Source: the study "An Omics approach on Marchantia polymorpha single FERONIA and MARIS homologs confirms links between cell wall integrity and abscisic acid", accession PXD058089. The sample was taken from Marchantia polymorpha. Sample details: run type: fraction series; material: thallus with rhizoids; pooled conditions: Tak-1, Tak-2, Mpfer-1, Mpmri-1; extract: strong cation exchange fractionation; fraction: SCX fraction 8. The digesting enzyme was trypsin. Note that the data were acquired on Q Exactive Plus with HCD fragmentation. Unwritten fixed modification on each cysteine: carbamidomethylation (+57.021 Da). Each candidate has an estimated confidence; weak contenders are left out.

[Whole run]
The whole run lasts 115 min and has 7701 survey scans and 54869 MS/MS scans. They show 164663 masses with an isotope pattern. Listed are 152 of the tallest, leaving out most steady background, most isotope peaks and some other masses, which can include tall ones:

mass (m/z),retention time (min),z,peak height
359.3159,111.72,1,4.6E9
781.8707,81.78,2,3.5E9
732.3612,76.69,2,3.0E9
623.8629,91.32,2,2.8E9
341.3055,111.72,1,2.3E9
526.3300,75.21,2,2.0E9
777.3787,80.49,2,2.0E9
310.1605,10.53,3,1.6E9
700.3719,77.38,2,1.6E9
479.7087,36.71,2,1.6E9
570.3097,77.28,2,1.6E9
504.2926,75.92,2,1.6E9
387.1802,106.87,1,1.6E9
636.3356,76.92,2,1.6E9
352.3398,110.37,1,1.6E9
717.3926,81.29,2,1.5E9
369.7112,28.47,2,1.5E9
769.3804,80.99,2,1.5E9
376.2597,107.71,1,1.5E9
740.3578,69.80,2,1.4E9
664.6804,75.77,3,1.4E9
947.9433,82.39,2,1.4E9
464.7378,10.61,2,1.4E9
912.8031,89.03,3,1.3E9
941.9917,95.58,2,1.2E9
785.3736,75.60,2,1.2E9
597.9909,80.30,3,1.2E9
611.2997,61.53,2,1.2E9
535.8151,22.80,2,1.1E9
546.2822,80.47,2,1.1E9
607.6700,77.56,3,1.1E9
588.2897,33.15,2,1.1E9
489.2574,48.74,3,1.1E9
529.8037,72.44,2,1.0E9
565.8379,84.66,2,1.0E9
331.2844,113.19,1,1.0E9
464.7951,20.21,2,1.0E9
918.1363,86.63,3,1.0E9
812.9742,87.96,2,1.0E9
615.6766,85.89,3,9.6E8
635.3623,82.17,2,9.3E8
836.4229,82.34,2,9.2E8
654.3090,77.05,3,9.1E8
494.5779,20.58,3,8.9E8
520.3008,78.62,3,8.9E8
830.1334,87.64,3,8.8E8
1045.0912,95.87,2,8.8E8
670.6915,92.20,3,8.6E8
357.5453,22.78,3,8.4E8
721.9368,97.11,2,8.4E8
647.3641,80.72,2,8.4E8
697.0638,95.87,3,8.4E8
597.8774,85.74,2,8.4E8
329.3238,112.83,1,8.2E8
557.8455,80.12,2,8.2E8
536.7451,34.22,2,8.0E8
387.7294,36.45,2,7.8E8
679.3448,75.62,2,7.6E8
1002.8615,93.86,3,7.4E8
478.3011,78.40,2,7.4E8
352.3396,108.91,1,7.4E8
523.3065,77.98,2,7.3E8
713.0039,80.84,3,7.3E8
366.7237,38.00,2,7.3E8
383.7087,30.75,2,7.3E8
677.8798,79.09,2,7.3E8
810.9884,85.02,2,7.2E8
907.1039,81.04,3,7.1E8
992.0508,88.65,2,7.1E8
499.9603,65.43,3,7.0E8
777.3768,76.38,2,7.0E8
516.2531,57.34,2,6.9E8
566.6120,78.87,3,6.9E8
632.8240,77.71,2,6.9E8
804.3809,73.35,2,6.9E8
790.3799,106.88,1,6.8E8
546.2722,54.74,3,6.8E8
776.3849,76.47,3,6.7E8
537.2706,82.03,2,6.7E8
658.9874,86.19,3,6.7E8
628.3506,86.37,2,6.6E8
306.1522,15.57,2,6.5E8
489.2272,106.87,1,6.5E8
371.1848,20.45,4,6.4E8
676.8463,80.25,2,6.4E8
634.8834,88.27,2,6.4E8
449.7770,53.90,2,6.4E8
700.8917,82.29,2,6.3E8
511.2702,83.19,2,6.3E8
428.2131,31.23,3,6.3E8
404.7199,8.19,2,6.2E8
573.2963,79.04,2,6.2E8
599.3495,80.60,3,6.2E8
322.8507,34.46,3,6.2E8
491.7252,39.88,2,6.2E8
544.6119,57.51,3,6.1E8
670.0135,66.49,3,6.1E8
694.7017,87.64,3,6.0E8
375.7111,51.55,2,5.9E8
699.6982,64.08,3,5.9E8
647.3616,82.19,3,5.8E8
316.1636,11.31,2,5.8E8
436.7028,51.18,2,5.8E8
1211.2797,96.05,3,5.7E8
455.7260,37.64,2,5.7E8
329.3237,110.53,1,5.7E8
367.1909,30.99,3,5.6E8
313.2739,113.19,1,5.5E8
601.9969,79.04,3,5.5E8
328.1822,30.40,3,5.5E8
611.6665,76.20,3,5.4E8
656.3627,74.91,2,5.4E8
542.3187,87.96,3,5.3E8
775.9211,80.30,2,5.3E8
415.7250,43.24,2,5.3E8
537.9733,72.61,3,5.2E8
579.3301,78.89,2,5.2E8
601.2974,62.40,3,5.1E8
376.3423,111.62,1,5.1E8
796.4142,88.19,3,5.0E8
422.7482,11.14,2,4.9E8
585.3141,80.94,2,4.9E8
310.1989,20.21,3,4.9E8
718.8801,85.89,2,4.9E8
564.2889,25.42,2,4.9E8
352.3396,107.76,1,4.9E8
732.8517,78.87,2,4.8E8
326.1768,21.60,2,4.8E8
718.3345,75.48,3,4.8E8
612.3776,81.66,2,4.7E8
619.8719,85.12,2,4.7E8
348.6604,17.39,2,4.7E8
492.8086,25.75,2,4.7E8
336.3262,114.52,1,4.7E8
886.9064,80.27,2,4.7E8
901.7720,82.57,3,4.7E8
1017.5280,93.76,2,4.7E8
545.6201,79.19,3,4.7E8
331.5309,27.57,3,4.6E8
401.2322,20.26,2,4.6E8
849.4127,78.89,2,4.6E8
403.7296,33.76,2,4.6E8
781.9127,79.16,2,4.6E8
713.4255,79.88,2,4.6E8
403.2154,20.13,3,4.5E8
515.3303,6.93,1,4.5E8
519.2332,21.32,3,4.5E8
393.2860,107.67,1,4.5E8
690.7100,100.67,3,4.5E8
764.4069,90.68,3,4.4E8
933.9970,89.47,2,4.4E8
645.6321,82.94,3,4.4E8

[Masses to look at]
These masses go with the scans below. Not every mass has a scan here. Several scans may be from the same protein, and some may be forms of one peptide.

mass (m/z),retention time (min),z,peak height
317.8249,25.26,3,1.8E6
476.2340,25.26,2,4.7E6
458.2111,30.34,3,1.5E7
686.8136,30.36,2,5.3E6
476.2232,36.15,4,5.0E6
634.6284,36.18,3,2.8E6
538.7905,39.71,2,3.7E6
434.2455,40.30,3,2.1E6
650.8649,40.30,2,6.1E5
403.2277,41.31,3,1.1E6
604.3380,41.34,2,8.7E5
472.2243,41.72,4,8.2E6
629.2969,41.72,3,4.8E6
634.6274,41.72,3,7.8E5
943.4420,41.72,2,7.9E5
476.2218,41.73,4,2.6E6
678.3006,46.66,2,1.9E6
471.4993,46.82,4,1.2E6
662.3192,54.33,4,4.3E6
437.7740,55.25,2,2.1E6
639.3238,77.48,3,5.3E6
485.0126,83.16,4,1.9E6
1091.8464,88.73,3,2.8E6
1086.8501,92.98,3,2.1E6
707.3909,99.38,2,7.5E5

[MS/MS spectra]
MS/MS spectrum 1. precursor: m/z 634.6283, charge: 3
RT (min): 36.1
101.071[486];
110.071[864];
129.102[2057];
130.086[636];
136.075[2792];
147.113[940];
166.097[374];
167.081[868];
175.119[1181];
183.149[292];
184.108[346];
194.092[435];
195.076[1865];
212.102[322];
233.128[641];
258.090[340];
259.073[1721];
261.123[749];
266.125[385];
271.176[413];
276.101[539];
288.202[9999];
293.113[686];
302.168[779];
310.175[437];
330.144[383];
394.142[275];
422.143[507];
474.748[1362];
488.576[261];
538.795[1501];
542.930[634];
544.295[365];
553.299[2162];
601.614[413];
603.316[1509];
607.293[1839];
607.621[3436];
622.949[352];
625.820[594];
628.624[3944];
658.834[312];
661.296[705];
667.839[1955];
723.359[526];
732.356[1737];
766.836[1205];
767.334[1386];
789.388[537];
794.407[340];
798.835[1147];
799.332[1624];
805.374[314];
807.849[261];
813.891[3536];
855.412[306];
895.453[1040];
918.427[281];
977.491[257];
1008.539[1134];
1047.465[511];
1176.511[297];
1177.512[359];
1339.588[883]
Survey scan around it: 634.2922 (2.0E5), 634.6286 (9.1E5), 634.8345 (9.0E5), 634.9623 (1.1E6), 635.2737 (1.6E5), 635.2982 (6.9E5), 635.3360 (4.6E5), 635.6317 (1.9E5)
Sequence: QM[Oxidation]YEEEKPYREDLR
Confidence in the match: near certain
Source protein: Eukaryotic translation initiation factor 3 subunit B (AXG93_2646s1190, A0A176W7B0)
Fragment annotation: 175.119 (y1 +R) | 288.202 (y2 +L) | 474.748 (y7++) | 538.795 (y8++ +K) | 603.316 (y9++ +E) | 667.839 (y10++ +E) | 732.356 (y11++ +E) | 488.576 (y11+++) | 813.891 (y12++ +Y) | 542.930 (y12+++) | 276.101 (b2 +QM[Oxidation]) | 271.176 (y2-NH3) | 658.834 (y10-H2O++) | 723.359 (y11-H2O++) | 805.374 (y12-NH3++) | 212.102 (b2-CH4SO) | 258.090 (b2-H2O) | 259.073 (b2-NH3) | 798.835 (b12-H2O++) | 799.332 (b12-NH3++) | 101.071 (a1) | 628.624 (p-H2O+++) | 233.128 (int PY-CO) | 261.123 (int PY) | 293.113 (int YE) | 661.296 (int PYRED) | 136.075 (imm(Y))

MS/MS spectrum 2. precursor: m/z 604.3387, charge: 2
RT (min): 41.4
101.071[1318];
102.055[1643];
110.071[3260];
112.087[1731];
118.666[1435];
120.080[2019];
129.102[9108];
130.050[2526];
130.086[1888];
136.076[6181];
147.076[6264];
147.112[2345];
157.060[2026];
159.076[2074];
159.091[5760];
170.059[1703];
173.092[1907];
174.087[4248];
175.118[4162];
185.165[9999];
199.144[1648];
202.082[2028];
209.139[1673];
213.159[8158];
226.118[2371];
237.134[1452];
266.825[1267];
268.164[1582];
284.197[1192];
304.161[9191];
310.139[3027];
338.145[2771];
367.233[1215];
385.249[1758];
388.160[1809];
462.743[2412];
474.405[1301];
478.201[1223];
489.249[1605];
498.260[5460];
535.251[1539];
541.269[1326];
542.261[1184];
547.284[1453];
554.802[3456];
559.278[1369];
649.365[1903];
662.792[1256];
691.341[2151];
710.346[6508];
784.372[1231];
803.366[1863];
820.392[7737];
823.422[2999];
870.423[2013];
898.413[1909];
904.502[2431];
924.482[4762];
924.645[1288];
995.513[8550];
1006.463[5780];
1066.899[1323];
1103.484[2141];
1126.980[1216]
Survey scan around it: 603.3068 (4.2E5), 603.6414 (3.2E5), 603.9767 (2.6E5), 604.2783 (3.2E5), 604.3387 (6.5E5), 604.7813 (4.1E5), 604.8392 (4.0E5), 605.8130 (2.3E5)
Sequence: VLATLYKDER
Confidence in the match: near certain
Source protein: COP9 signalosome complex subunit 4 (AXG93_267s1160, A0A176VJ99)
Fragment annotation: 175.118 (y1 +R) | 304.161 (y2 +E) | 547.284 (y4 +KD) | 710.346 (y5 +Y) | 823.422 (y6 +L) | 924.482 (y7 +T) | 462.743 (y7++) | 995.513 (y8 +A) | 498.260 (y8++) | 554.802 (y9++ +L) | 213.159 (b2 +VL) | 284.197 (b3 +A) | 385.249 (b4 +T) | 904.502 (b8) | 489.249 (y8-H2O++) | 367.233 (b4-H2O) | 185.165 (a2) | 173.092 (int AT) | 102.055 (imm(E)) | 112.087 (imm(R-NH3)) | 136.076 (imm(Y))

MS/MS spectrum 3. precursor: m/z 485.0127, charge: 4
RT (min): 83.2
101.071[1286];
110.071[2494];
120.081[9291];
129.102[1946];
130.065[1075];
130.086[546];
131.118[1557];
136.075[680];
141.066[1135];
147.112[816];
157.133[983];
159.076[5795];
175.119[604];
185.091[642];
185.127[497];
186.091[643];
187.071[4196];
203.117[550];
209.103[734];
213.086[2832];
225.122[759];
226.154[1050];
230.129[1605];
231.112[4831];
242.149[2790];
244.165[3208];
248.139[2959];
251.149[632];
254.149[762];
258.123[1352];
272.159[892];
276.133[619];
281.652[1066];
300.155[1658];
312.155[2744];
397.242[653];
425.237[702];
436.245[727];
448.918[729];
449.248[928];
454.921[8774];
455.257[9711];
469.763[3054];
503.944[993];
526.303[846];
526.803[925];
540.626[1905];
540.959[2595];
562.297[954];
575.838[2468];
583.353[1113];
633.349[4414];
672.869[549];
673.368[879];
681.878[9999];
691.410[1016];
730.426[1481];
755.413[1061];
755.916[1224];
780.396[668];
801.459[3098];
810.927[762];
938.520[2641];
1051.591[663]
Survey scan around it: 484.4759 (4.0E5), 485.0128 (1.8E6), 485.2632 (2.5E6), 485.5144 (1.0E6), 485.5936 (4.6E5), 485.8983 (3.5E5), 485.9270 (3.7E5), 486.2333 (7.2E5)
Sequence: DAIQFPDVIHAFKPNPK
Confidence in the match: near certain
Source protein: Catalase (AXG93_1162s1230, A0A176WQ60)
Fragment annotation: 147.112 (y1 +K) | 244.165 (y2 +P) | 455.257 (y4 +PN) | 583.353 (y5 +K) | 730.426 (y6 +F) | 801.459 (y7 +A) | 938.520 (y8 +H) | 469.763 (y8++) | 526.303 (y9++ +I) | 575.838 (y10++ +V) | 633.349 (y11++ +D) | 681.878 (y12++ +P) | 454.921 (y12+++) | 755.413 (y13++ +F) | 503.944 (y13+++) | 187.071 (b2 +DA) | 300.155 (b3 +I) | 129.102 (y1-H2O) | 130.086 (y1-NH3) | 226.154 (y2-H2O) | 672.869 (y12-H2O++) | 673.368 (y12-NH3++) | 810.927 (y14-NH3++) | 159.076 (a2) | 272.159 (a3) | 157.133 (int AI-CO) | 185.091 (int PD-CO) | 185.127 (int AI) | 209.103 (int HA) | 213.086 (int PD) | 242.149 (int IQ) | 248.139 (int QF-CO) | 251.149 (int IH) | 276.133 (int QF) | 312.155 (int PDV) | 425.237 (int PDVI) | 562.297 (int PDVIH) | 101.071 (imm(Q)) | 110.071 (imm(H)) | 120.081 (imm(F)) | 526.803 (y9++ M+1) | 755.916 (y13++ M+1)

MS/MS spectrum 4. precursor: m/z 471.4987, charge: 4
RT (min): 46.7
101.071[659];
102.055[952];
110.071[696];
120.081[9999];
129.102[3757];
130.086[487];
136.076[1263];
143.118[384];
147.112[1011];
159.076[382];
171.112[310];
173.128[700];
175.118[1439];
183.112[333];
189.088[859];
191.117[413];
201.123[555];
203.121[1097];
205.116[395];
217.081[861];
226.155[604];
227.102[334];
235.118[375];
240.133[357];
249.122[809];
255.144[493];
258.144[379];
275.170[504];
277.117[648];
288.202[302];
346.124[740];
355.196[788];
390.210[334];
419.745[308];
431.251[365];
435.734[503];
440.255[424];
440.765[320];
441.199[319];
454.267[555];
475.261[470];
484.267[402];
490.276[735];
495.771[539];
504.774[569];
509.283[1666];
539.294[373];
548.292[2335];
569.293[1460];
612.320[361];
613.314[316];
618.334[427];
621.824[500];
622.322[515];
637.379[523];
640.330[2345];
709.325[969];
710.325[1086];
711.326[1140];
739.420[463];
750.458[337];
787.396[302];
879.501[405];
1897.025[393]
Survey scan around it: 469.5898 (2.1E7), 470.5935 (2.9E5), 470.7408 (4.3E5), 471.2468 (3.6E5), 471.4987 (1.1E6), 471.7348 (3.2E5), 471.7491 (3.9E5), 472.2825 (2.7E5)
Sequence: KPEVDAFSEELKPHQK at M+1
Confidence in the match: near certain
Source protein: COP9 signalosome complex subunit 4 (AXG93_267s1160, A0A176VJ99)
Fragment annotation: 147.112 (y1 +K) | 275.170 (y2 +Q) | 509.283 (y4 +PH) | 255.144 (y4++) | 637.379 (y5 +K) | 750.458 (y6 +L) | 879.501 (y7 +E) | 440.255 (y7++) | 504.774 (y8++ +E) | 548.292 (y9++ +S) | 621.824 (y10++ +F) | 226.155 (b2 +KP) | 355.196 (b3 +E) | 454.267 (b4 +V) | 569.293 (b5 +D) | 640.330 (b6 +A) | 787.396 (b7 +F) | 129.102 (y1-H2O) | 130.086 (y1-NH3) | 258.144 (y2-NH3) | 431.251 (y7-H2O++) | 495.771 (y8-H2O++) | 539.294 (y9-H2O++) | 613.314 (y10-NH3++) | 622.322 (b6-H2O) | 189.088 (int SE-CO) | 217.081 (int SE) | 227.102 (int PE) | 235.118 (int PH) | 346.124 (int SEE) | 441.199 (int PEVD) | 101.071 (imm(Q)) | 102.055 (imm(E)) | 110.071 (imm(H)) | 120.081 (imm(F))

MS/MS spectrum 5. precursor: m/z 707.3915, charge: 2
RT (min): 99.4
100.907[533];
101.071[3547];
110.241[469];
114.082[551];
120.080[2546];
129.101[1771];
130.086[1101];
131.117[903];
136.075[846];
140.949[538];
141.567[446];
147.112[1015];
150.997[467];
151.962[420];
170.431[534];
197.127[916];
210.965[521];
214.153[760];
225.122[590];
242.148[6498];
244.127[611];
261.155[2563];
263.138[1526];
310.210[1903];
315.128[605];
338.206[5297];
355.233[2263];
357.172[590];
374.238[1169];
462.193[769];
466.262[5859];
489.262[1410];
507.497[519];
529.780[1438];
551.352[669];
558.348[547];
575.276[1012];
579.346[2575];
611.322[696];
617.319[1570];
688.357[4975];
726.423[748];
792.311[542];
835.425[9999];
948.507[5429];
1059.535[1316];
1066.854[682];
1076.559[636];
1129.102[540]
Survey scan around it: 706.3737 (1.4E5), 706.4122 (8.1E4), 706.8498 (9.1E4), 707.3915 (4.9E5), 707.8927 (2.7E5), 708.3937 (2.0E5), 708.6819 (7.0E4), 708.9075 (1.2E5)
Sequence: [Gln->pyro-Glu]-QLLQIFAQDLNK
Confidence in the match: near certain
Source protein: COP9 signalosome complex subunit 4 (AXG93_267s1160, A0A176VJ99)
Fragment annotation: 147.112 (y1 +K) | 261.155 (y2 +N) | 374.238 (y3 +L) | 489.262 (y4 +D) | 617.319 (y5 +Q) | 688.357 (y6 +A) | 835.425 (y7 +F) | 948.507 (y8 +I) | 1076.559 (y9 +Q) | 225.122 (b2 +[Gln->pyro-Glu]-QL) | 338.206 (b3 +L) | 466.262 (b4 +Q) | 579.346 (b5 +I) | 726.423 (b6 +F) | 129.101 (y1-H2O) | 130.086 (y1-NH3) | 244.127 (y2-NH3) | 1059.535 (y9-NH3) | 529.780 (y9-H2O++) | 197.127 (a2) | 310.210 (a3) | 551.352 (a5) | 214.153 (int LQ-CO) | 242.148 (int LQ) | 315.128 (int AQD) | 355.233 (int LLQ) | 357.172 (int QDL) | 462.193 (int FAQD) | 101.071 (imm(Q)) | 120.080 (imm(F))

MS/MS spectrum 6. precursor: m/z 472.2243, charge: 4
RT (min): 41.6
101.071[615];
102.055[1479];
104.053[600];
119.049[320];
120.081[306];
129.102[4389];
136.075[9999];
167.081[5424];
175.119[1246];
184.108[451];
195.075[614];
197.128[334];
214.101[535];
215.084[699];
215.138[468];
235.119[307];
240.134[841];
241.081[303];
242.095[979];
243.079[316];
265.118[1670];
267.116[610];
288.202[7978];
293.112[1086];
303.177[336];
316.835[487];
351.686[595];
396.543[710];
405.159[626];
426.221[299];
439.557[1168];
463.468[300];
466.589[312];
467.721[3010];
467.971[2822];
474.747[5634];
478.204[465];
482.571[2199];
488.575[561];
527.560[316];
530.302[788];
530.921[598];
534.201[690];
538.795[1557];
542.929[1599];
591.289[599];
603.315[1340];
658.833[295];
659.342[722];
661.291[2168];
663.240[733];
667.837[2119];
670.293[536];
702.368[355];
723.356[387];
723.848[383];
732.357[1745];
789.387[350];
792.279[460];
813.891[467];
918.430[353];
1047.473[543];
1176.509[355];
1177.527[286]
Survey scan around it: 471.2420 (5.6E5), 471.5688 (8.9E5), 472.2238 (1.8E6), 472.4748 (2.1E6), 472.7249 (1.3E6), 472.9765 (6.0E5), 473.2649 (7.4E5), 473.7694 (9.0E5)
Relative to scan 1, the neutral mass is about 15.99 Da lighter. The peaks in common include scan 1's y7++, y8++, y9++, y10++, y11++, y11+++, y12++ and y12+++.
Sequence: QMYEEEKPYREDLR
Confidence in the match: near certain
Source protein: Eukaryotic translation initiation factor 3 subunit B (AXG93_2646s1190, A0A176W7B0)
Fragment annotation: 175.119 (y1 +R) | 288.202 (y2 +L) | 426.221 (y6++) | 474.747 (y7++ +P) | 316.835 (y7+++) | 538.795 (y8++ +K) | 603.315 (y9++ +E) | 667.837 (y10++ +E) | 732.357 (y11++ +E) | 488.575 (y11+++) | 813.891 (y12++ +Y) | 542.929 (y12+++) | 658.833 (y10-H2O++) | 723.356 (y11-H2O++) | 723.848 (y11-NH3++) | 242.095 (b2-H2O) | 243.079 (b2-NH3) | 405.159 (b3-H2O) | 534.201 (b4-H2O) | 663.240 (b5-H2O) | 792.279 (b6-H2O) | 101.071 (a1) | 467.721 (p-H2O++++) | 467.971 (p-NH3++++) | 265.118 (int YE-CO) | 293.112 (int YE) | 661.291 (int PYRED) | 102.055 (imm(E)) | 104.053 (imm(M)) | 136.075 (imm(Y))

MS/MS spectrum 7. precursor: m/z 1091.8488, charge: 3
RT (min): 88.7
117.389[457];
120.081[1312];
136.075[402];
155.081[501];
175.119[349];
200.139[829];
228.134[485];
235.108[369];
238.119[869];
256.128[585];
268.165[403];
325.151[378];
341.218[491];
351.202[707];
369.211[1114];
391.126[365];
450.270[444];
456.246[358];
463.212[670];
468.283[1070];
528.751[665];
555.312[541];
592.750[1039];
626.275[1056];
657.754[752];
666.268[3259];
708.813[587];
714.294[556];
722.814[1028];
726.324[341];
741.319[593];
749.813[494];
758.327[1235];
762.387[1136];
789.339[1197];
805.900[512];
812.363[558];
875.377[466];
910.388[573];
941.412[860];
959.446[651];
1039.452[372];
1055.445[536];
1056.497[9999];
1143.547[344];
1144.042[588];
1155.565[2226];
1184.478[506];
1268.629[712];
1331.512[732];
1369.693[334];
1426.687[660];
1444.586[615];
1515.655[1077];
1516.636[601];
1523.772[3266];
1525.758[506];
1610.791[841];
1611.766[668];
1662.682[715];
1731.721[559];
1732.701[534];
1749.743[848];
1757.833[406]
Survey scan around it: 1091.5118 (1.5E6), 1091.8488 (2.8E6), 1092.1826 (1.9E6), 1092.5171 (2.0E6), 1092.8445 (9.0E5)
Sequence: NIDNHFAENEM[Oxidation]LAFSPGTIVPGIYYSNDK at M+1
Confidence in the match: near certain
Source protein: Catalase (AXG93_1162s1230, A0A176WQ60)
Fragment annotation: 463.212 (y4) | 626.275 (y5 +Y) | 789.339 (y6 +Y) | 959.446 (y8 +GI) | 1056.497 (y9 +P) | 528.751 (y9++) | 1155.565 (y10 +V) | 1268.629 (y11 +I) | 1369.693 (y12 +T) | 1523.772 (y14 +PG) | 762.387 (y14++) | 1610.791 (y15 +S) | 805.900 (y15++) | 228.134 (b2 +NI) | 741.319 (b6) | 812.363 (b7 +A) | 941.412 (b8 +E) | 1055.445 (b9 +N) | 1184.478 (b10 +E) | 592.750 (b10++) | 1331.512 (b11 +M[Oxidation]) | 666.268 (b11++) | 722.814 (b12++ +L) | 1515.655 (b13 +A) | 758.327 (b13++) | 1749.743 (b15 +FS) | 875.377 (b15++) | 325.151 (b3-H2O) | 657.754 (b11-NH3++) | 714.294 (b12-NH3++) | 749.813 (b13-NH3++) | 1731.721 (b15-H2O) | 1732.701 (b15-NH3) | 200.139 (a2) | 155.081 (int PG) | 235.108 (int FS) | 238.119 (int PGT-H2O) | 256.128 (int PGT) | 268.165 (int PGI) | 369.211 (int PGTI) | 391.126 (int NEM[Oxidation]) | 468.283 (int PGTIV) | 120.081 (imm(F)) | 136.075 (imm(Y))

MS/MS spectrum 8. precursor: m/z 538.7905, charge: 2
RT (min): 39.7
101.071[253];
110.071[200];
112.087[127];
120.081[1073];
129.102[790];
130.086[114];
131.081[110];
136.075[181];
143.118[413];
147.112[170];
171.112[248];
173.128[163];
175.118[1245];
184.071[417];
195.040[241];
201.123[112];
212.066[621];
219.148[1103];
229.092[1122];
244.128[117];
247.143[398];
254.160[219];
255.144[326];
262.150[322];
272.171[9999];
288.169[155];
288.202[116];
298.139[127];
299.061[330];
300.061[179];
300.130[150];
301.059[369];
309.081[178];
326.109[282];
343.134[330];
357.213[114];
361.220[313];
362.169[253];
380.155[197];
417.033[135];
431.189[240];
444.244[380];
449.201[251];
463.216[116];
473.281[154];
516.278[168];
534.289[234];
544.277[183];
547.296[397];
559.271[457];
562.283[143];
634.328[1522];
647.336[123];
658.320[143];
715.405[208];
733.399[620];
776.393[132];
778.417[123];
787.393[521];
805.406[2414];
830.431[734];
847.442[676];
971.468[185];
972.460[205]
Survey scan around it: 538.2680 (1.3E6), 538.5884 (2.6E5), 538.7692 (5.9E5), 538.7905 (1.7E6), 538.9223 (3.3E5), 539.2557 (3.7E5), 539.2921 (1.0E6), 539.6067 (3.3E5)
Sequence: FVDSLKDPR
Confidence in the match: near certain
Source protein: Catalase (AXG93_1162s1230, A0A176WQ60)
Fragment annotation: 175.118 (y1 +R) | 272.171 (y2 +P) | 715.405 (y6) | 830.431 (y7 +D) | 247.143 (b2 +FV) | 362.169 (b3 +D) | 449.201 (b4 +S) | 562.283 (b5 +L) | 805.406 (b7 +KD) | 254.160 (y2-H2O) | 255.144 (y2-NH3) | 431.189 (b4-H2O) | 544.277 (b5-H2O) | 787.393 (b7-H2O) | 219.148 (a2) | 534.289 (a5) | 173.128 (int SL-CO) | 201.123 (int SL) | 244.128 (int KD) | 357.213 (int LKD) | 444.244 (int DSLK) | 112.087 (imm(R-NH3)) | 120.081 (imm(F))
Likely interfering peptide: NNNVSWVSR [z=2] - 229.092 (b2) | 262.150 (y2) | 343.134 (b3) | 361.220 (y3) | 547.296 (y4) | 634.328 (y5) | 733.399 (y6) | 847.442 (y7)

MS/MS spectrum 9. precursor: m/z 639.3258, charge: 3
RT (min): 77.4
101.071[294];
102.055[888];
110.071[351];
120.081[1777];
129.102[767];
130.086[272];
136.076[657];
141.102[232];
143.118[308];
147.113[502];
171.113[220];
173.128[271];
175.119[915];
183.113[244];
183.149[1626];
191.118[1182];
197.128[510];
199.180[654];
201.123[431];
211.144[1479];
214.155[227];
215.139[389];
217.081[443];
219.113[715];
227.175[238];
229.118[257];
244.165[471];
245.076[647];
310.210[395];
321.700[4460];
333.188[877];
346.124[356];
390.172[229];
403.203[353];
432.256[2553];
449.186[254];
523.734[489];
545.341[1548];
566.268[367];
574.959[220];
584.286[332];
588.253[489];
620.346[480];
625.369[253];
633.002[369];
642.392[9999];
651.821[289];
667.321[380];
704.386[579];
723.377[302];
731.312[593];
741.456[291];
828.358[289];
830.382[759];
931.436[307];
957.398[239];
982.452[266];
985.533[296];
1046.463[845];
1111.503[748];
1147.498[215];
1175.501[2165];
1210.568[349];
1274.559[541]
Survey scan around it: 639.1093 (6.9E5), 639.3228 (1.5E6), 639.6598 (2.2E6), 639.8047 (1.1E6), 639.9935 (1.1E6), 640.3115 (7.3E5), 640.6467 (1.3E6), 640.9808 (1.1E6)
Sequence: AFIDHM[Oxidation]VTDEVPLVASR
Confidence in the match: near certain
Source protein: COP9 signalosome complex subunit 4 (AXG93_267s1160, A0A176VJ99)
Fragment annotation: 175.119 (y1 +R) | 333.188 (y3 +AS) | 432.256 (y4 +V) | 545.341 (y5 +L) | 642.392 (y6 +P) | 321.700 (y6++) | 741.456 (y7 +V) | 985.533 (y9 +DE) | 219.113 (b2 +AF) | 584.286 (b5 +IDH) | 731.312 (b6 +M[Oxidation]) | 830.382 (b7 +V) | 931.436 (b8 +T) | 1046.463 (b9 +D) | 523.734 (b9++) | 1175.501 (b10 +E) | 588.253 (b10++) | 1274.559 (b11 +V) | 625.369 (y6-NH3) | 566.268 (b5-H2O) | 667.321 (b6-CH4SO) | 1111.503 (b10-CH4SO) | 1210.568 (b11-CH4SO) | 191.118 (a2) | 143.118 (int VA-CO) | 171.113 (int VA) | 173.128 (int VT-CO) | 183.113 (int VT-H2O) | 183.149 (int PL-CO) | 197.128 (int VP) | 201.123 (int VT) | 211.144 (int PL) | 217.081 (int TD) | 229.118 (int ID) | 245.076 (int DE) | 310.210 (int VPL) | 346.124 (int TDE) | 102.055 (imm(E)) | 110.071 (imm(H)) | 120.081 (imm(F))

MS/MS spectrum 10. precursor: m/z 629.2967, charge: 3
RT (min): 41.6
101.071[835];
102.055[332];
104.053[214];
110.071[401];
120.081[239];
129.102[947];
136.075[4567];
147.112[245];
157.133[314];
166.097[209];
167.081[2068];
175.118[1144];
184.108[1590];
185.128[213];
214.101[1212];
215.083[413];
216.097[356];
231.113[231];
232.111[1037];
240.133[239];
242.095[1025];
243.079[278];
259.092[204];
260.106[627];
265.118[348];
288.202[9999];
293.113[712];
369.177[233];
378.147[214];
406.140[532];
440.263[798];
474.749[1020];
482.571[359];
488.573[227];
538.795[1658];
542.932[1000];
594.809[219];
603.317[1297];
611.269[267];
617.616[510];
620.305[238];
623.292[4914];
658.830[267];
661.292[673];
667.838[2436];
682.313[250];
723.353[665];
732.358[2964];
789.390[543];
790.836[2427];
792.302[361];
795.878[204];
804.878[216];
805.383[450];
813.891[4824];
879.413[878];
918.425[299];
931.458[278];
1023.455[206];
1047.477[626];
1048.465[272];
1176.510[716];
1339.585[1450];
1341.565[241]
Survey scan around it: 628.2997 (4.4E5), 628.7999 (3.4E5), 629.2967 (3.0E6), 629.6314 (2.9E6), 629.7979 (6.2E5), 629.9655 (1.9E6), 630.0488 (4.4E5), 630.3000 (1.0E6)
The same neutral mass as scan 6, at another charge and at about the same time. The peaks in common include scan 6's y7++, y8++, y9++, y10++, y11++, y11+++, y12++ and y12+++.
Sequence: QMYEEEKPYREDLR
Confidence in the match: near certain
Source protein: Eukaryotic translation initiation factor 3 subunit B (AXG93_2646s1190, A0A176W7B0)
Fragment annotation: 175.118 (y1 +R) | 288.202 (y2 +L) | 474.749 (y7++) | 538.795 (y8++ +K) | 603.317 (y9++ +E) | 667.838 (y10++ +E) | 732.358 (y11++ +E) | 488.573 (y11+++) | 813.891 (y12++ +Y) | 542.932 (y12+++) | 879.413 (y13++ +M) | 260.106 (b2 +QM) | 931.458 (y7-NH3) | 594.809 (y9-NH3++) | 658.830 (y10-H2O++) | 723.353 (y11-H2O++) | 804.878 (y12-H2O++) | 805.383 (y12-NH3++) | 242.095 (b2-H2O) | 243.079 (b2-NH3) | 406.140 (b3-NH3) | 790.836 (b12-H2O++) | 101.071 (a1) | 232.111 (a2) | 623.292 (p-H2O+++) | 259.092 (int EE) | 265.118 (int YE-CO) | 293.113 (int YE) | 661.292 (int PYRED) | 102.055 (imm(E)) | 104.053 (imm(M)) | 136.075 (imm(Y))

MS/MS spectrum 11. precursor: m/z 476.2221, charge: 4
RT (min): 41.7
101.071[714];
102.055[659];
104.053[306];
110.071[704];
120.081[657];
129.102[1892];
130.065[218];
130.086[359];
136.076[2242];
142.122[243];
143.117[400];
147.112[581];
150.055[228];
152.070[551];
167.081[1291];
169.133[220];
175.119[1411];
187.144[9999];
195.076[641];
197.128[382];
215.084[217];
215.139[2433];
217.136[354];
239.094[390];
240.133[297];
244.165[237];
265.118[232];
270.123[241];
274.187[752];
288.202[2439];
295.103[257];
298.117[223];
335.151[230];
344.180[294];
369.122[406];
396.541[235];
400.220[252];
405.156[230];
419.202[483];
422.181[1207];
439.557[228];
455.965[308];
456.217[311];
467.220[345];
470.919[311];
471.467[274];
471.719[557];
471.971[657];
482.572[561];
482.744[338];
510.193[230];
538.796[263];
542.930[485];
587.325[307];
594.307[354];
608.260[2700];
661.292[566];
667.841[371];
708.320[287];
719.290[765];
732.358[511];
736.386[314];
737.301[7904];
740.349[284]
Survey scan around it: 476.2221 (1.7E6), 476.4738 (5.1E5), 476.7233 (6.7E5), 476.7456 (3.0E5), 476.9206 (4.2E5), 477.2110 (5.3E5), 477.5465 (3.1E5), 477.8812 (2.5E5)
The same neutral mass as scan 1, at another charge, but 6 min later. The peaks in common include scan 1's y1, y2, y8++, y10++, y11++ and y12+++.
Sequence: QM[Oxidation]YEEEKPYREDLR
Confidence in the match: very likely
Source protein: Eukaryotic translation initiation factor 3 subunit B (AXG93_2646s1190, A0A176W7B0)
Fragment annotation: 175.119 (y1 +R) | 288.202 (y2 +L) | 538.796 (y8++) | 667.841 (y10++ +EE) | 732.358 (y11++ +E) | 542.930 (y12+++ +Y) | 594.307 (y9-H2O++) | 101.071 (a1) | 471.719 (p-H2O++++) | 471.971 (p-NH3++++) | 102.055 (imm(E)) | 104.053 (imm(M)) | 136.076 (imm(Y))

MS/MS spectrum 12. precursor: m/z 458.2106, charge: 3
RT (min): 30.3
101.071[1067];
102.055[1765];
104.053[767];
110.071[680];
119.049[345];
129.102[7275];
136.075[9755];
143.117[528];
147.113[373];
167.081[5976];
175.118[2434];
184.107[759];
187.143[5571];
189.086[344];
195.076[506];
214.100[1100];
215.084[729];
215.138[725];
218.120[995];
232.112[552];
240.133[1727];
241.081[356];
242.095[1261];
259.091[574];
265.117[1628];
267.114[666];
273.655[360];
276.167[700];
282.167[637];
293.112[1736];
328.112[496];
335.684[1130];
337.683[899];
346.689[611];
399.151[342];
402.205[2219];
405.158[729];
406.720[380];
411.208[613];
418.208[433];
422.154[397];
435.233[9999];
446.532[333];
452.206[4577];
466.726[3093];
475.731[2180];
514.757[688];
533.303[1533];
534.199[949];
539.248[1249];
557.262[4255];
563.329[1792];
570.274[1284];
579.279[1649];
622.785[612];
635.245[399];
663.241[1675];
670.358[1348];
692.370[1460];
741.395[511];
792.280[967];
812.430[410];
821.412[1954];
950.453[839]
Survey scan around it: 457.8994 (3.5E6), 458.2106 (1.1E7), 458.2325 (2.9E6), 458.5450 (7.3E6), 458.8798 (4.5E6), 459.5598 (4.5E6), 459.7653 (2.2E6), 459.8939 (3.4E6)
Against scan 6, this peptide measures about 513.26 Da lighter. The peaks in common include that scan's y1. Shifted by that mass, divided by the ion's charge: scan 6's y7++ to 218.120 (y3++ here), y8++ to 282.167 (y4++ here), y9++ to 346.689 (y5++ here), y10++ to 411.208 (y6++ here), y11++ to 475.731 (y7++ here).
Sequence: QMYEEEKPYR
Confidence in the match: near certain
Source protein: Eukaryotic translation initiation factor 3 subunit B (AXG93_2646s1190, A0A176W7B0)
Fragment annotation: 175.118 (y1 +R) | 435.233 (y3 +PY) | 218.120 (y3++) | 563.329 (y4 +K) | 282.167 (y4++) | 692.370 (y5 +E) | 346.689 (y5++) | 821.412 (y6 +E) | 411.208 (y6++) | 950.453 (y7 +E) | 475.731 (y7++) | 557.262 (y8++ +Y) | 622.785 (y9++ +M) | 418.208 (y3-NH3) | 273.655 (y4-NH3++) | 337.683 (y5-H2O++) | 402.205 (y6-H2O++) | 466.726 (y7-H2O++) | 242.095 (b2-H2O) | 405.158 (b3-H2O) | 534.199 (b4-H2O) | 663.241 (b5-H2O) | 792.280 (b6-H2O) | 101.071 (a1) | 232.112 (a2) | 452.206 (p-H2O+++) | 241.081 (int EE-H2O) | 259.091 (int EE) | 265.117 (int YE-CO) | 293.112 (int YE) | 422.154 (int YEE) | 102.055 (imm(E)) | 104.053 (imm(M)) | 136.075 (imm(Y))
Likely interfering peptide: TIESEAAHGTVTR [z=3] - 215.138 (b2) | 276.167 (y2) | 533.303 (y5) | 670.358 (y6) | 741.395 (y7) | 812.430 (y8)

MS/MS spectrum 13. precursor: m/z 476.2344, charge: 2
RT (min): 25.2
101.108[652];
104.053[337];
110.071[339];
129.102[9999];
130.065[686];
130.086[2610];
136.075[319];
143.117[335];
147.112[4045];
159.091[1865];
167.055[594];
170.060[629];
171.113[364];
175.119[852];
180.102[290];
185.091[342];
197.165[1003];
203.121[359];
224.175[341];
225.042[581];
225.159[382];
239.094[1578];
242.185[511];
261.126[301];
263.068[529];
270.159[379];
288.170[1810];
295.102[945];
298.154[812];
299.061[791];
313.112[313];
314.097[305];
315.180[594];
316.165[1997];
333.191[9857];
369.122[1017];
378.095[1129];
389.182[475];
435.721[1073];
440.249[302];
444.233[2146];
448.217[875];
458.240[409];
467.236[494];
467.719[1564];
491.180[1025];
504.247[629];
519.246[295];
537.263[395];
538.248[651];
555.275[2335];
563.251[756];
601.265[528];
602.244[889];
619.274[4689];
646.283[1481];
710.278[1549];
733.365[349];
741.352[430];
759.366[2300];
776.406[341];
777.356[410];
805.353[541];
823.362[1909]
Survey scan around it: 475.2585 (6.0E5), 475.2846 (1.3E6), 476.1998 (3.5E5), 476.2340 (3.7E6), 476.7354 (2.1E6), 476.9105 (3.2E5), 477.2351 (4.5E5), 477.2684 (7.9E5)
Sequence: KLM[Oxidation]DDWK
Confidence in the match: near certain
Source protein: Eukaryotic translation initiation factor 3 subunit B (AXG93_2646s1190, A0A176W7B0)
Fragment annotation: 147.112 (y1 +K) | 333.191 (y2 +W) | 448.217 (y3 +D) | 710.278 (y5 +M[Oxidation]D) | 823.362 (y6 +L) | 242.185 (b2 +KL) | 504.247 (b4 +M[Oxidation]D) | 619.274 (b5 +D) | 805.353 (b6 +W) | 129.102 (y1-H2O) | 130.086 (y1-NH3) | 315.180 (y2-H2O) | 316.165 (y2-NH3) | 646.283 (y5-CH4SO) | 759.366 (y6-CH4SO) | 224.175 (b2-H2O) | 225.159 (b2-NH3) | 440.249 (b4-CH4SO) | 555.275 (b5-CH4SO) | 601.265 (b5-H2O) | 602.244 (b5-NH3) | 741.352 (b6-CH4SO) | 101.108 (a1) | 777.356 (a6) | 444.233 (p-CH4SO++) | 467.719 (p-NH3++) | 261.126 (int LM[Oxidation]) | 263.068 (int M[Oxidation]D) | 378.095 (int M[Oxidation]DD) | 491.180 (int LM[Oxidation]DD) | 104.053 (imm(M)) | 159.091 (imm(W))

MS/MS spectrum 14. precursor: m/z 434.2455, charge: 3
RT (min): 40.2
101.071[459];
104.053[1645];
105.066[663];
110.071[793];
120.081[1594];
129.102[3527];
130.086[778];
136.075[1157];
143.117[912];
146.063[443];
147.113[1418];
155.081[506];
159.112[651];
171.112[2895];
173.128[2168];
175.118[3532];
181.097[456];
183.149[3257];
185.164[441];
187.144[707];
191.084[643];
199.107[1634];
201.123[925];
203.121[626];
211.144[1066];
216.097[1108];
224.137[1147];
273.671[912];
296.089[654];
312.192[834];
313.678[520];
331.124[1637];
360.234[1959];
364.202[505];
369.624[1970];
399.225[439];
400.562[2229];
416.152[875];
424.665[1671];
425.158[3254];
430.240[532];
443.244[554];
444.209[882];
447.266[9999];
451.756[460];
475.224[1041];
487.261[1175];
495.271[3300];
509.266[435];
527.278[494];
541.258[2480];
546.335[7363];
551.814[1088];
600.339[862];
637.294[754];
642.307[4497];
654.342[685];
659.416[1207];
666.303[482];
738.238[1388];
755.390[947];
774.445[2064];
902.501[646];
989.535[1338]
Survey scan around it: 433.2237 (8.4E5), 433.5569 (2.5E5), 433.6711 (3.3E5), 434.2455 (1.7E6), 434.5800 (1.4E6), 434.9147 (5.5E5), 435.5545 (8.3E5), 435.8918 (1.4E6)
Sequence: TPISQDIVSGKR
Confidence in the match: near certain
Source protein: Catalase (AXG93_1162s1230, A0A176WQ60)
Fragment annotation: 175.118 (y1 +R) | 360.234 (y3 +GK) | 447.266 (y4 +S) | 224.137 (y4++) | 546.335 (y5 +V) | 273.671 (y5++) | 659.416 (y6 +I) | 774.445 (y7 +D) | 902.501 (y8 +Q) | 451.756 (y8++) | 989.535 (y9 +S) | 495.271 (y9++) | 551.814 (y10++ +I) | 600.339 (y11++ +P) | 400.562 (y11+++) | 199.107 (b2 +TP) | 312.192 (b3 +I) | 399.225 (b4 +S) | 527.278 (b5 +Q) | 642.307 (b6 +D) | 755.390 (b7 +I) | 430.240 (y4-NH3) | 443.244 (y8-NH3++) | 181.097 (b2-H2O) | 509.266 (b5-H2O) | 171.112 (a2) | 173.128 (int IS-CO) | 183.149 (int PI-CO) | 201.123 (int IS) | 211.144 (int PI) | 216.097 (int SQ) | 331.124 (int SQD) | 444.209 (int ISQD) | 541.258 (int PISQD) | 654.342 (int PISQDI) | 101.071 (imm(Q))

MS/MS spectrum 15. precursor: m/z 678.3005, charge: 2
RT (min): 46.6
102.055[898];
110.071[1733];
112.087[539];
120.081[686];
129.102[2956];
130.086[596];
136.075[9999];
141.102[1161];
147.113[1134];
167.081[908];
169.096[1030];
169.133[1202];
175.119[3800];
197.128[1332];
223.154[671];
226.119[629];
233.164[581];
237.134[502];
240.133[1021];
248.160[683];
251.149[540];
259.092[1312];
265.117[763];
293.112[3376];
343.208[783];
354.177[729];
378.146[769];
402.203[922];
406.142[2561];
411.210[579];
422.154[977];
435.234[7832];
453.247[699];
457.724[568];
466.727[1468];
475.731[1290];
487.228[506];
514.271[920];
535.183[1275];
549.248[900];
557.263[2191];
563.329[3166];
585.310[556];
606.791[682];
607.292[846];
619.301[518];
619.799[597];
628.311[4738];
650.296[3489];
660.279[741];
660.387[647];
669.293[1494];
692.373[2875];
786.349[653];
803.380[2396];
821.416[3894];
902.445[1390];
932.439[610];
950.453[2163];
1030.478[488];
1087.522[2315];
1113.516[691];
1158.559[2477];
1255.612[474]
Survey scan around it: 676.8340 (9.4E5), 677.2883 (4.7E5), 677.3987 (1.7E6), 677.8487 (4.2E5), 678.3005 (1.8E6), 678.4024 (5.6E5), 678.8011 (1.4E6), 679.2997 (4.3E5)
Against scan 12, the neutral mass is about 17.02 Da lighter. The peaks in common include that scan's y3, y4, y5, y6, y6++, y7, y7++ and y8++.
Sequence: [Gln->pyro-Glu]-QMYEEEKPYR
Confidence in the match: near certain
Source protein: Eukaryotic translation initiation factor 3 subunit B (AXG93_2646s1190, A0A176W7B0)
Fragment annotation: 175.119 (y1 +R) | 435.234 (y3 +PY) | 563.329 (y4 +K) | 692.373 (y5 +E) | 821.416 (y6 +E) | 411.210 (y6++) | 950.453 (y7 +E) | 475.731 (y7++) | 1113.516 (y8 +Y) | 557.263 (y8++) | 406.142 (b3 +[Gln->pyro-Glu]-QMY) | 535.183 (b4 +E) | 402.203 (y6-H2O++) | 932.439 (y7-H2O) | 466.727 (y7-H2O++) | 378.146 (a3) | 669.293 (p-H2O++) | 259.092 (int EE) | 265.117 (int YE-CO) | 293.112 (int YE) | 422.154 (int YEE) | 102.055 (imm(E)) | 112.087 (imm(R-NH3)) | 136.075 (imm(Y))

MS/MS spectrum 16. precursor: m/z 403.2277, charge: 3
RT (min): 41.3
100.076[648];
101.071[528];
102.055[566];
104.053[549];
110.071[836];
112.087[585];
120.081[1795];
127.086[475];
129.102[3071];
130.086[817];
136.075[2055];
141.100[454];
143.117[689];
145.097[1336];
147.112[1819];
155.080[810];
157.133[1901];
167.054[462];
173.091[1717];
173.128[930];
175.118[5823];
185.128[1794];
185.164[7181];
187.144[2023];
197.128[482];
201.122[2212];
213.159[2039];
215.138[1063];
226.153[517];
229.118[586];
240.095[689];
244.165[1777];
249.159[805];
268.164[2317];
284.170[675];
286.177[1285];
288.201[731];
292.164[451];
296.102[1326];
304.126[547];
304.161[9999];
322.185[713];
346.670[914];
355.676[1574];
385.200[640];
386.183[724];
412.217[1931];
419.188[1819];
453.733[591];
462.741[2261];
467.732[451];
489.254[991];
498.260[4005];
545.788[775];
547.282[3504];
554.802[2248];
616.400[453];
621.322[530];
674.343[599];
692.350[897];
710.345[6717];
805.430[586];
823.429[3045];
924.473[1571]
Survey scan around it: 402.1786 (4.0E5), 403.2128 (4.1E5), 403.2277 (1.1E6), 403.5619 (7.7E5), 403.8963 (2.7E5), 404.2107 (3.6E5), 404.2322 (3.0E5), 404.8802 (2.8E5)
Same neutral mass as scan 2, in a different charge state and at about the same time. Shared peaks include that scan's y2, y4, y5, y6, y7, y7++, y8++ and y9++.
Sequence: VLATLYKDER
Confidence in the match: near certain
Source protein: COP9 signalosome complex subunit 4 (AXG93_267s1160, A0A176VJ99)
Fragment annotation: 175.118 (y1 +R) | 304.161 (y2 +E) | 419.188 (y3 +D) | 547.282 (y4 +K) | 710.345 (y5 +Y) | 355.676 (y5++) | 823.429 (y6 +L) | 412.217 (y6++) | 924.473 (y7 +T) | 462.741 (y7++) | 498.260 (y8++ +A) | 554.802 (y9++ +L) | 213.159 (b2 +VL) | 346.670 (y5-H2O++) | 453.733 (y7-H2O++) | 489.254 (y8-H2O++) | 185.164 (a2) | 145.097 (int AT-CO) | 155.080 (int AT-H2O) | 157.133 (int LA-CO) | 173.091 (int AT) | 185.128 (int LA) | 187.144 (int TL-CO) | 197.128 (int TL-H2O) | 215.138 (int TL) | 268.164 (int LAT-H2O) | 286.177 (int LAT) | 292.164 (int YK) | 102.055 (imm(E)) | 112.087 (imm(R-NH3)) | 136.075 (imm(Y))

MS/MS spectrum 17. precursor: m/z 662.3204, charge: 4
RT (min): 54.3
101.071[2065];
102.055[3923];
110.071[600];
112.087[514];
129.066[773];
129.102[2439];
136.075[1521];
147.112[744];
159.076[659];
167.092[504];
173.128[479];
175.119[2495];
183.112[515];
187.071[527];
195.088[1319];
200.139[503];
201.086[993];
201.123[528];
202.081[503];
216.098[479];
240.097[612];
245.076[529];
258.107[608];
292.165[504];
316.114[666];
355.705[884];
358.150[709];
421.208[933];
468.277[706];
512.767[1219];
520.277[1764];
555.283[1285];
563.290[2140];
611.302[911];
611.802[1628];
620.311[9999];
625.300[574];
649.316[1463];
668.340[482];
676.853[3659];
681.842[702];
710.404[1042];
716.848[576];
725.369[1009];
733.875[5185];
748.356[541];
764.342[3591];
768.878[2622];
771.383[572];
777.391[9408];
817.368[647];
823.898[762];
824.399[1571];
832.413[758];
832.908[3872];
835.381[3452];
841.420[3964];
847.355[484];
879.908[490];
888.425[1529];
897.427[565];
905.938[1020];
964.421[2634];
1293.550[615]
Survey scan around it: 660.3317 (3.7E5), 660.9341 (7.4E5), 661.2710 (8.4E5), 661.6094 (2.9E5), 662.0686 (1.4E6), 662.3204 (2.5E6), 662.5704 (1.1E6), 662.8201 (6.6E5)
Sequence: KYEVEDAEQSNINTAQDLEHRR at M+1
Confidence in the match: near certain
Source protein: Eukaryotic translation initiation factor 3 subunit B (AXG93_2646s1190, A0A176W7B0)
Fragment annotation: 175.119 (y1 +R) | 468.277 (y3 +HR) | 710.404 (y5 +LE) | 355.705 (y5++) | 512.767 (y8++ +AQD) | 563.290 (y9++ +T) | 620.311 (y10++ +N) | 676.853 (y11++ +I) | 733.875 (y12++ +N) | 777.391 (y13++ +S) | 841.420 (y14++ +Q) | 905.938 (y15++ +E) | 292.165 (b2 +KY) | 421.208 (b3 +E) | 520.277 (b4 +V) | 649.316 (b5 +E) | 764.342 (b6 +D) | 835.381 (b7 +A) | 964.421 (b8 +E) | 1293.550 (b11 +QSN) | 611.302 (y10-H2O++) | 611.802 (y10-NH3++) | 668.340 (y11-NH3++) | 768.878 (y13-NH3++) | 832.413 (y14-H2O++) | 832.908 (y14-NH3++) | 897.427 (y15-NH3++) | 817.368 (b7-H2O) | 159.076 (int DA-CO) | 187.071 (int DA) | 201.086 (int AE) | 202.081 (int SN) | 216.098 (int QS) | 240.097 (int EQ-H2O) | 245.076 (int ED) | 258.107 (int EQ) | 316.114 (int EDA) | 101.071 (imm(Q)) | 102.055 (imm(E)) | 110.071 (imm(H)) | 112.087 (imm(R-NH3)) | 136.075 (imm(Y))

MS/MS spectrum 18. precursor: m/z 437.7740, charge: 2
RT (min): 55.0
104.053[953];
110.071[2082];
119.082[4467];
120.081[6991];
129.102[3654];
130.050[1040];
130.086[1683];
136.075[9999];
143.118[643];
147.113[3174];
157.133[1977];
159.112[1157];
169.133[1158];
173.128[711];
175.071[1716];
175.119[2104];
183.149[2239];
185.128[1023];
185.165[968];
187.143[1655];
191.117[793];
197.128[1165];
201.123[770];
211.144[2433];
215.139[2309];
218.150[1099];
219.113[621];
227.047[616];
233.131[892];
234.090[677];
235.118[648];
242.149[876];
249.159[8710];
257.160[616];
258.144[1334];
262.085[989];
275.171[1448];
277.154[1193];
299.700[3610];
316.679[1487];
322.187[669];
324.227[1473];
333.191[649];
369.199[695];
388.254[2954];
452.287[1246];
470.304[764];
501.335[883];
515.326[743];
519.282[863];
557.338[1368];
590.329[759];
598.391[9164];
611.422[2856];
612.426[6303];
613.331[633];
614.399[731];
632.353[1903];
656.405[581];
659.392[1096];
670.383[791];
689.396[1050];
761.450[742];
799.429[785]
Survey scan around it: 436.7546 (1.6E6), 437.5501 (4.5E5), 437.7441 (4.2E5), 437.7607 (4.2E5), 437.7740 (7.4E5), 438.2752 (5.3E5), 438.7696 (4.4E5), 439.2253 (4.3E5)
Sequence: IYPILQK
Confidence in the match: near certain
Source protein: COP9 signalosome complex subunit 4 (AXG93_267s1160, A0A176VJ99)
Fragment annotation: 147.113 (y1 +K) | 275.171 (y2 +Q) | 388.254 (y3 +L) | 501.335 (y4 +I) | 598.391 (y5 +P) | 299.700 (y5++) | 761.450 (y6 +Y) | 277.154 (b2 +IY) | 129.102 (y1-H2O) | 130.086 (y1-NH3) | 257.160 (y2-H2O) | 258.144 (y2-NH3) | 249.159 (a2) | 324.227 (int PIL) | 452.287 (int PILQ) | 136.075 (imm(Y))

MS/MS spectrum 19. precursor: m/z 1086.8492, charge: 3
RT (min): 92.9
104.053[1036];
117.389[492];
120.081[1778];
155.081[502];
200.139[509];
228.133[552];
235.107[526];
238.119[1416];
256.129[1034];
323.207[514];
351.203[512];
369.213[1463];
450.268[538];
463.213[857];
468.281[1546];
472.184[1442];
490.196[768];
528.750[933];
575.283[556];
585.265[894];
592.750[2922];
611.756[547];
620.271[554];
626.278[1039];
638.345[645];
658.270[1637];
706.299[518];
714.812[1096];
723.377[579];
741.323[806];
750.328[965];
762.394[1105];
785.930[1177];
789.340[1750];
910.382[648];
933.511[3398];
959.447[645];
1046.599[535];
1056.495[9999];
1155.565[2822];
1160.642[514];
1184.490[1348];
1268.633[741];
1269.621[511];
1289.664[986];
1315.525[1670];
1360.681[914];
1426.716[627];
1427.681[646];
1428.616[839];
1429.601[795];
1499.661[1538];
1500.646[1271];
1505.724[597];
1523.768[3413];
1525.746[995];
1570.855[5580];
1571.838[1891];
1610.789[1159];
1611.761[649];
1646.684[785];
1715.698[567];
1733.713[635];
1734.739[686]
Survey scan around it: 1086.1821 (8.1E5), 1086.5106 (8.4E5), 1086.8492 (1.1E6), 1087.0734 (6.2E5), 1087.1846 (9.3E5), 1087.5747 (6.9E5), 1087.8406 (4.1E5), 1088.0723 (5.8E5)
Sequence: NIDNHFAENEMLAFSPGTIVPGIYYSNDK at M+2
Confidence in the match: near certain
Source protein: Catalase (AXG93_1162s1230, A0A176WQ60)
Fragment annotation: 463.213 (y4) | 626.278 (y5 +Y) | 789.340 (y6 +Y) | 959.447 (y8 +GI) | 1056.495 (y9 +P) | 528.750 (y9++) | 1155.565 (y10 +V) | 1268.633 (y11 +I) | 1426.716 (y13 +GT) | 1523.768 (y14 +P) | 762.394 (y14++) | 1610.789 (y15 +S) | 228.133 (b2 +NI) | 741.323 (b6) | 1184.490 (b10) | 592.750 (b10++) | 1315.525 (b11 +M) | 658.270 (b11++) | 1428.616 (b12 +L) | 714.812 (b12++) | 1499.661 (b13 +A) | 750.328 (b13++) | 706.299 (b12-NH3++) | 200.139 (a2) | 155.081 (int PG) | 235.107 (int FS) | 238.119 (int PGT-H2O) | 256.129 (int PGT) | 369.213 (int PGTI) | 468.281 (int PGTIV) | 104.053 (imm(M)) | 120.081 (imm(F))

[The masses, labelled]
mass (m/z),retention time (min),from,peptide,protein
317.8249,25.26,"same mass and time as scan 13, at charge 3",KLM[Oxidation]DDWK,Eukaryotic translation initiation factor 3 subunit B (A0A176W7B0)
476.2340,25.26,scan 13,KLM[Oxidation]DDWK,Eukaryotic translation initiation factor 3 subunit B (A0A176W7B0)
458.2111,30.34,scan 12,QMYEEEKPYR,Eukaryotic translation initiation factor 3 subunit B (A0A176W7B0)
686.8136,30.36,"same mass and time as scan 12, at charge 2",QMYEEEKPYR,Eukaryotic translation initiation factor 3 subunit B (A0A176W7B0)
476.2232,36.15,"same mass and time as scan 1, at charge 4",QM[Oxidation]YEEEKPYREDLR,Eukaryotic translation initiation factor 3 subunit B (A0A176W7B0)
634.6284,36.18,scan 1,QM[Oxidation]YEEEKPYREDLR,Eukaryotic translation initiation factor 3 subunit B (A0A176W7B0)
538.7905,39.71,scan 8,FVDSLKDPR,Catalase (A0A176WQ60)
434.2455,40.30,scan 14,TPISQDIVSGKR,Catalase (A0A176WQ60)
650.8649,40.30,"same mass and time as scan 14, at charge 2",TPISQDIVSGKR,Catalase (A0A176WQ60)
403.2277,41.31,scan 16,VLATLYKDER,COP9 signalosome complex subunit 4 (A0A176VJ99)
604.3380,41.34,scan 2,VLATLYKDER,COP9 signalosome complex subunit 4 (A0A176VJ99)
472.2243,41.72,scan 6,QMYEEEKPYREDLR,Eukaryotic translation initiation factor 3 subunit B (A0A176W7B0)
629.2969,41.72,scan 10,QMYEEEKPYREDLR,Eukaryotic translation initiation factor 3 subunit B (A0A176W7B0)
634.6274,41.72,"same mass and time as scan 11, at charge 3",QM[Oxidation]YEEEKPYREDLR,Eukaryotic translation initiation factor 3 subunit B (A0A176W7B0)
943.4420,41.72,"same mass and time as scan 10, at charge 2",QMYEEEKPYREDLR,Eukaryotic translation initiation factor 3 subunit B (A0A176W7B0)
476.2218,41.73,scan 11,QM[Oxidation]YEEEKPYREDLR,Eukaryotic translation initiation factor 3 subunit B (A0A176W7B0)
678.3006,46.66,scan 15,[Gln->pyro-Glu]-QMYEEEKPYR,Eukaryotic translation initiation factor 3 subunit B (A0A176W7B0)
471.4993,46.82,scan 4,KPEVDAFSEELKPHQK at M+1,COP9 signalosome complex subunit 4 (A0A176VJ99)
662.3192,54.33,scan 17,KYEVEDAEQSNINTAQDLEHRR at M+1,Eukaryotic translation initiation factor 3 subunit B (A0A176W7B0)
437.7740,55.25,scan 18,IYPILQK,COP9 signalosome complex subunit 4 (A0A176VJ99)
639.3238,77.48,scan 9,AFIDHM[Oxidation]VTDEVPLVASR,COP9 signalosome complex subunit 4 (A0A176VJ99)
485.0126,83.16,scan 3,DAIQFPDVIHAFKPNPK,Catalase (A0A176WQ60)
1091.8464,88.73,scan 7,NIDNHFAENEM[Oxidation]LAFSPGTIVPGIYYSNDK at M+1,Catalase (A0A176WQ60)
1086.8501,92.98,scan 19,NIDNHFAENEMLAFSPGTIVPGIYYSNDK at M+2,Catalase (A0A176WQ60)
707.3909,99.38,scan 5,[Gln->pyro-Glu]-QLLQIFAQDLNK,COP9 signalosome complex subunit 4 (A0A176VJ99)

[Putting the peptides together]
- Scans 1, 6, 10, 11, 12, 13, 15 and 17: 4 peptides of Eukaryotic translation initiation factor 3 subunit B (AXG93_2646s1190, A0A176W7B0). These scans cover residues 654-682 and 690-703 of its 740 residues.
- Scans 2, 4, 5, 9, 16 and 18: 5 peptides of COP9 signalosome complex subunit 4 (AXG93_267s1160, A0A176VJ99). These scans cover residues 128-156, 324-333, 339-345 and 354-369 of its 477 residues.
- Scans 3, 7, 8, 14 and 19: 4 peptides of Catalase (AXG93_1162s1230, A0A176WQ60). These scans cover residues 180-196, 344-372, 439-450 and 483-491 of its 528 residues.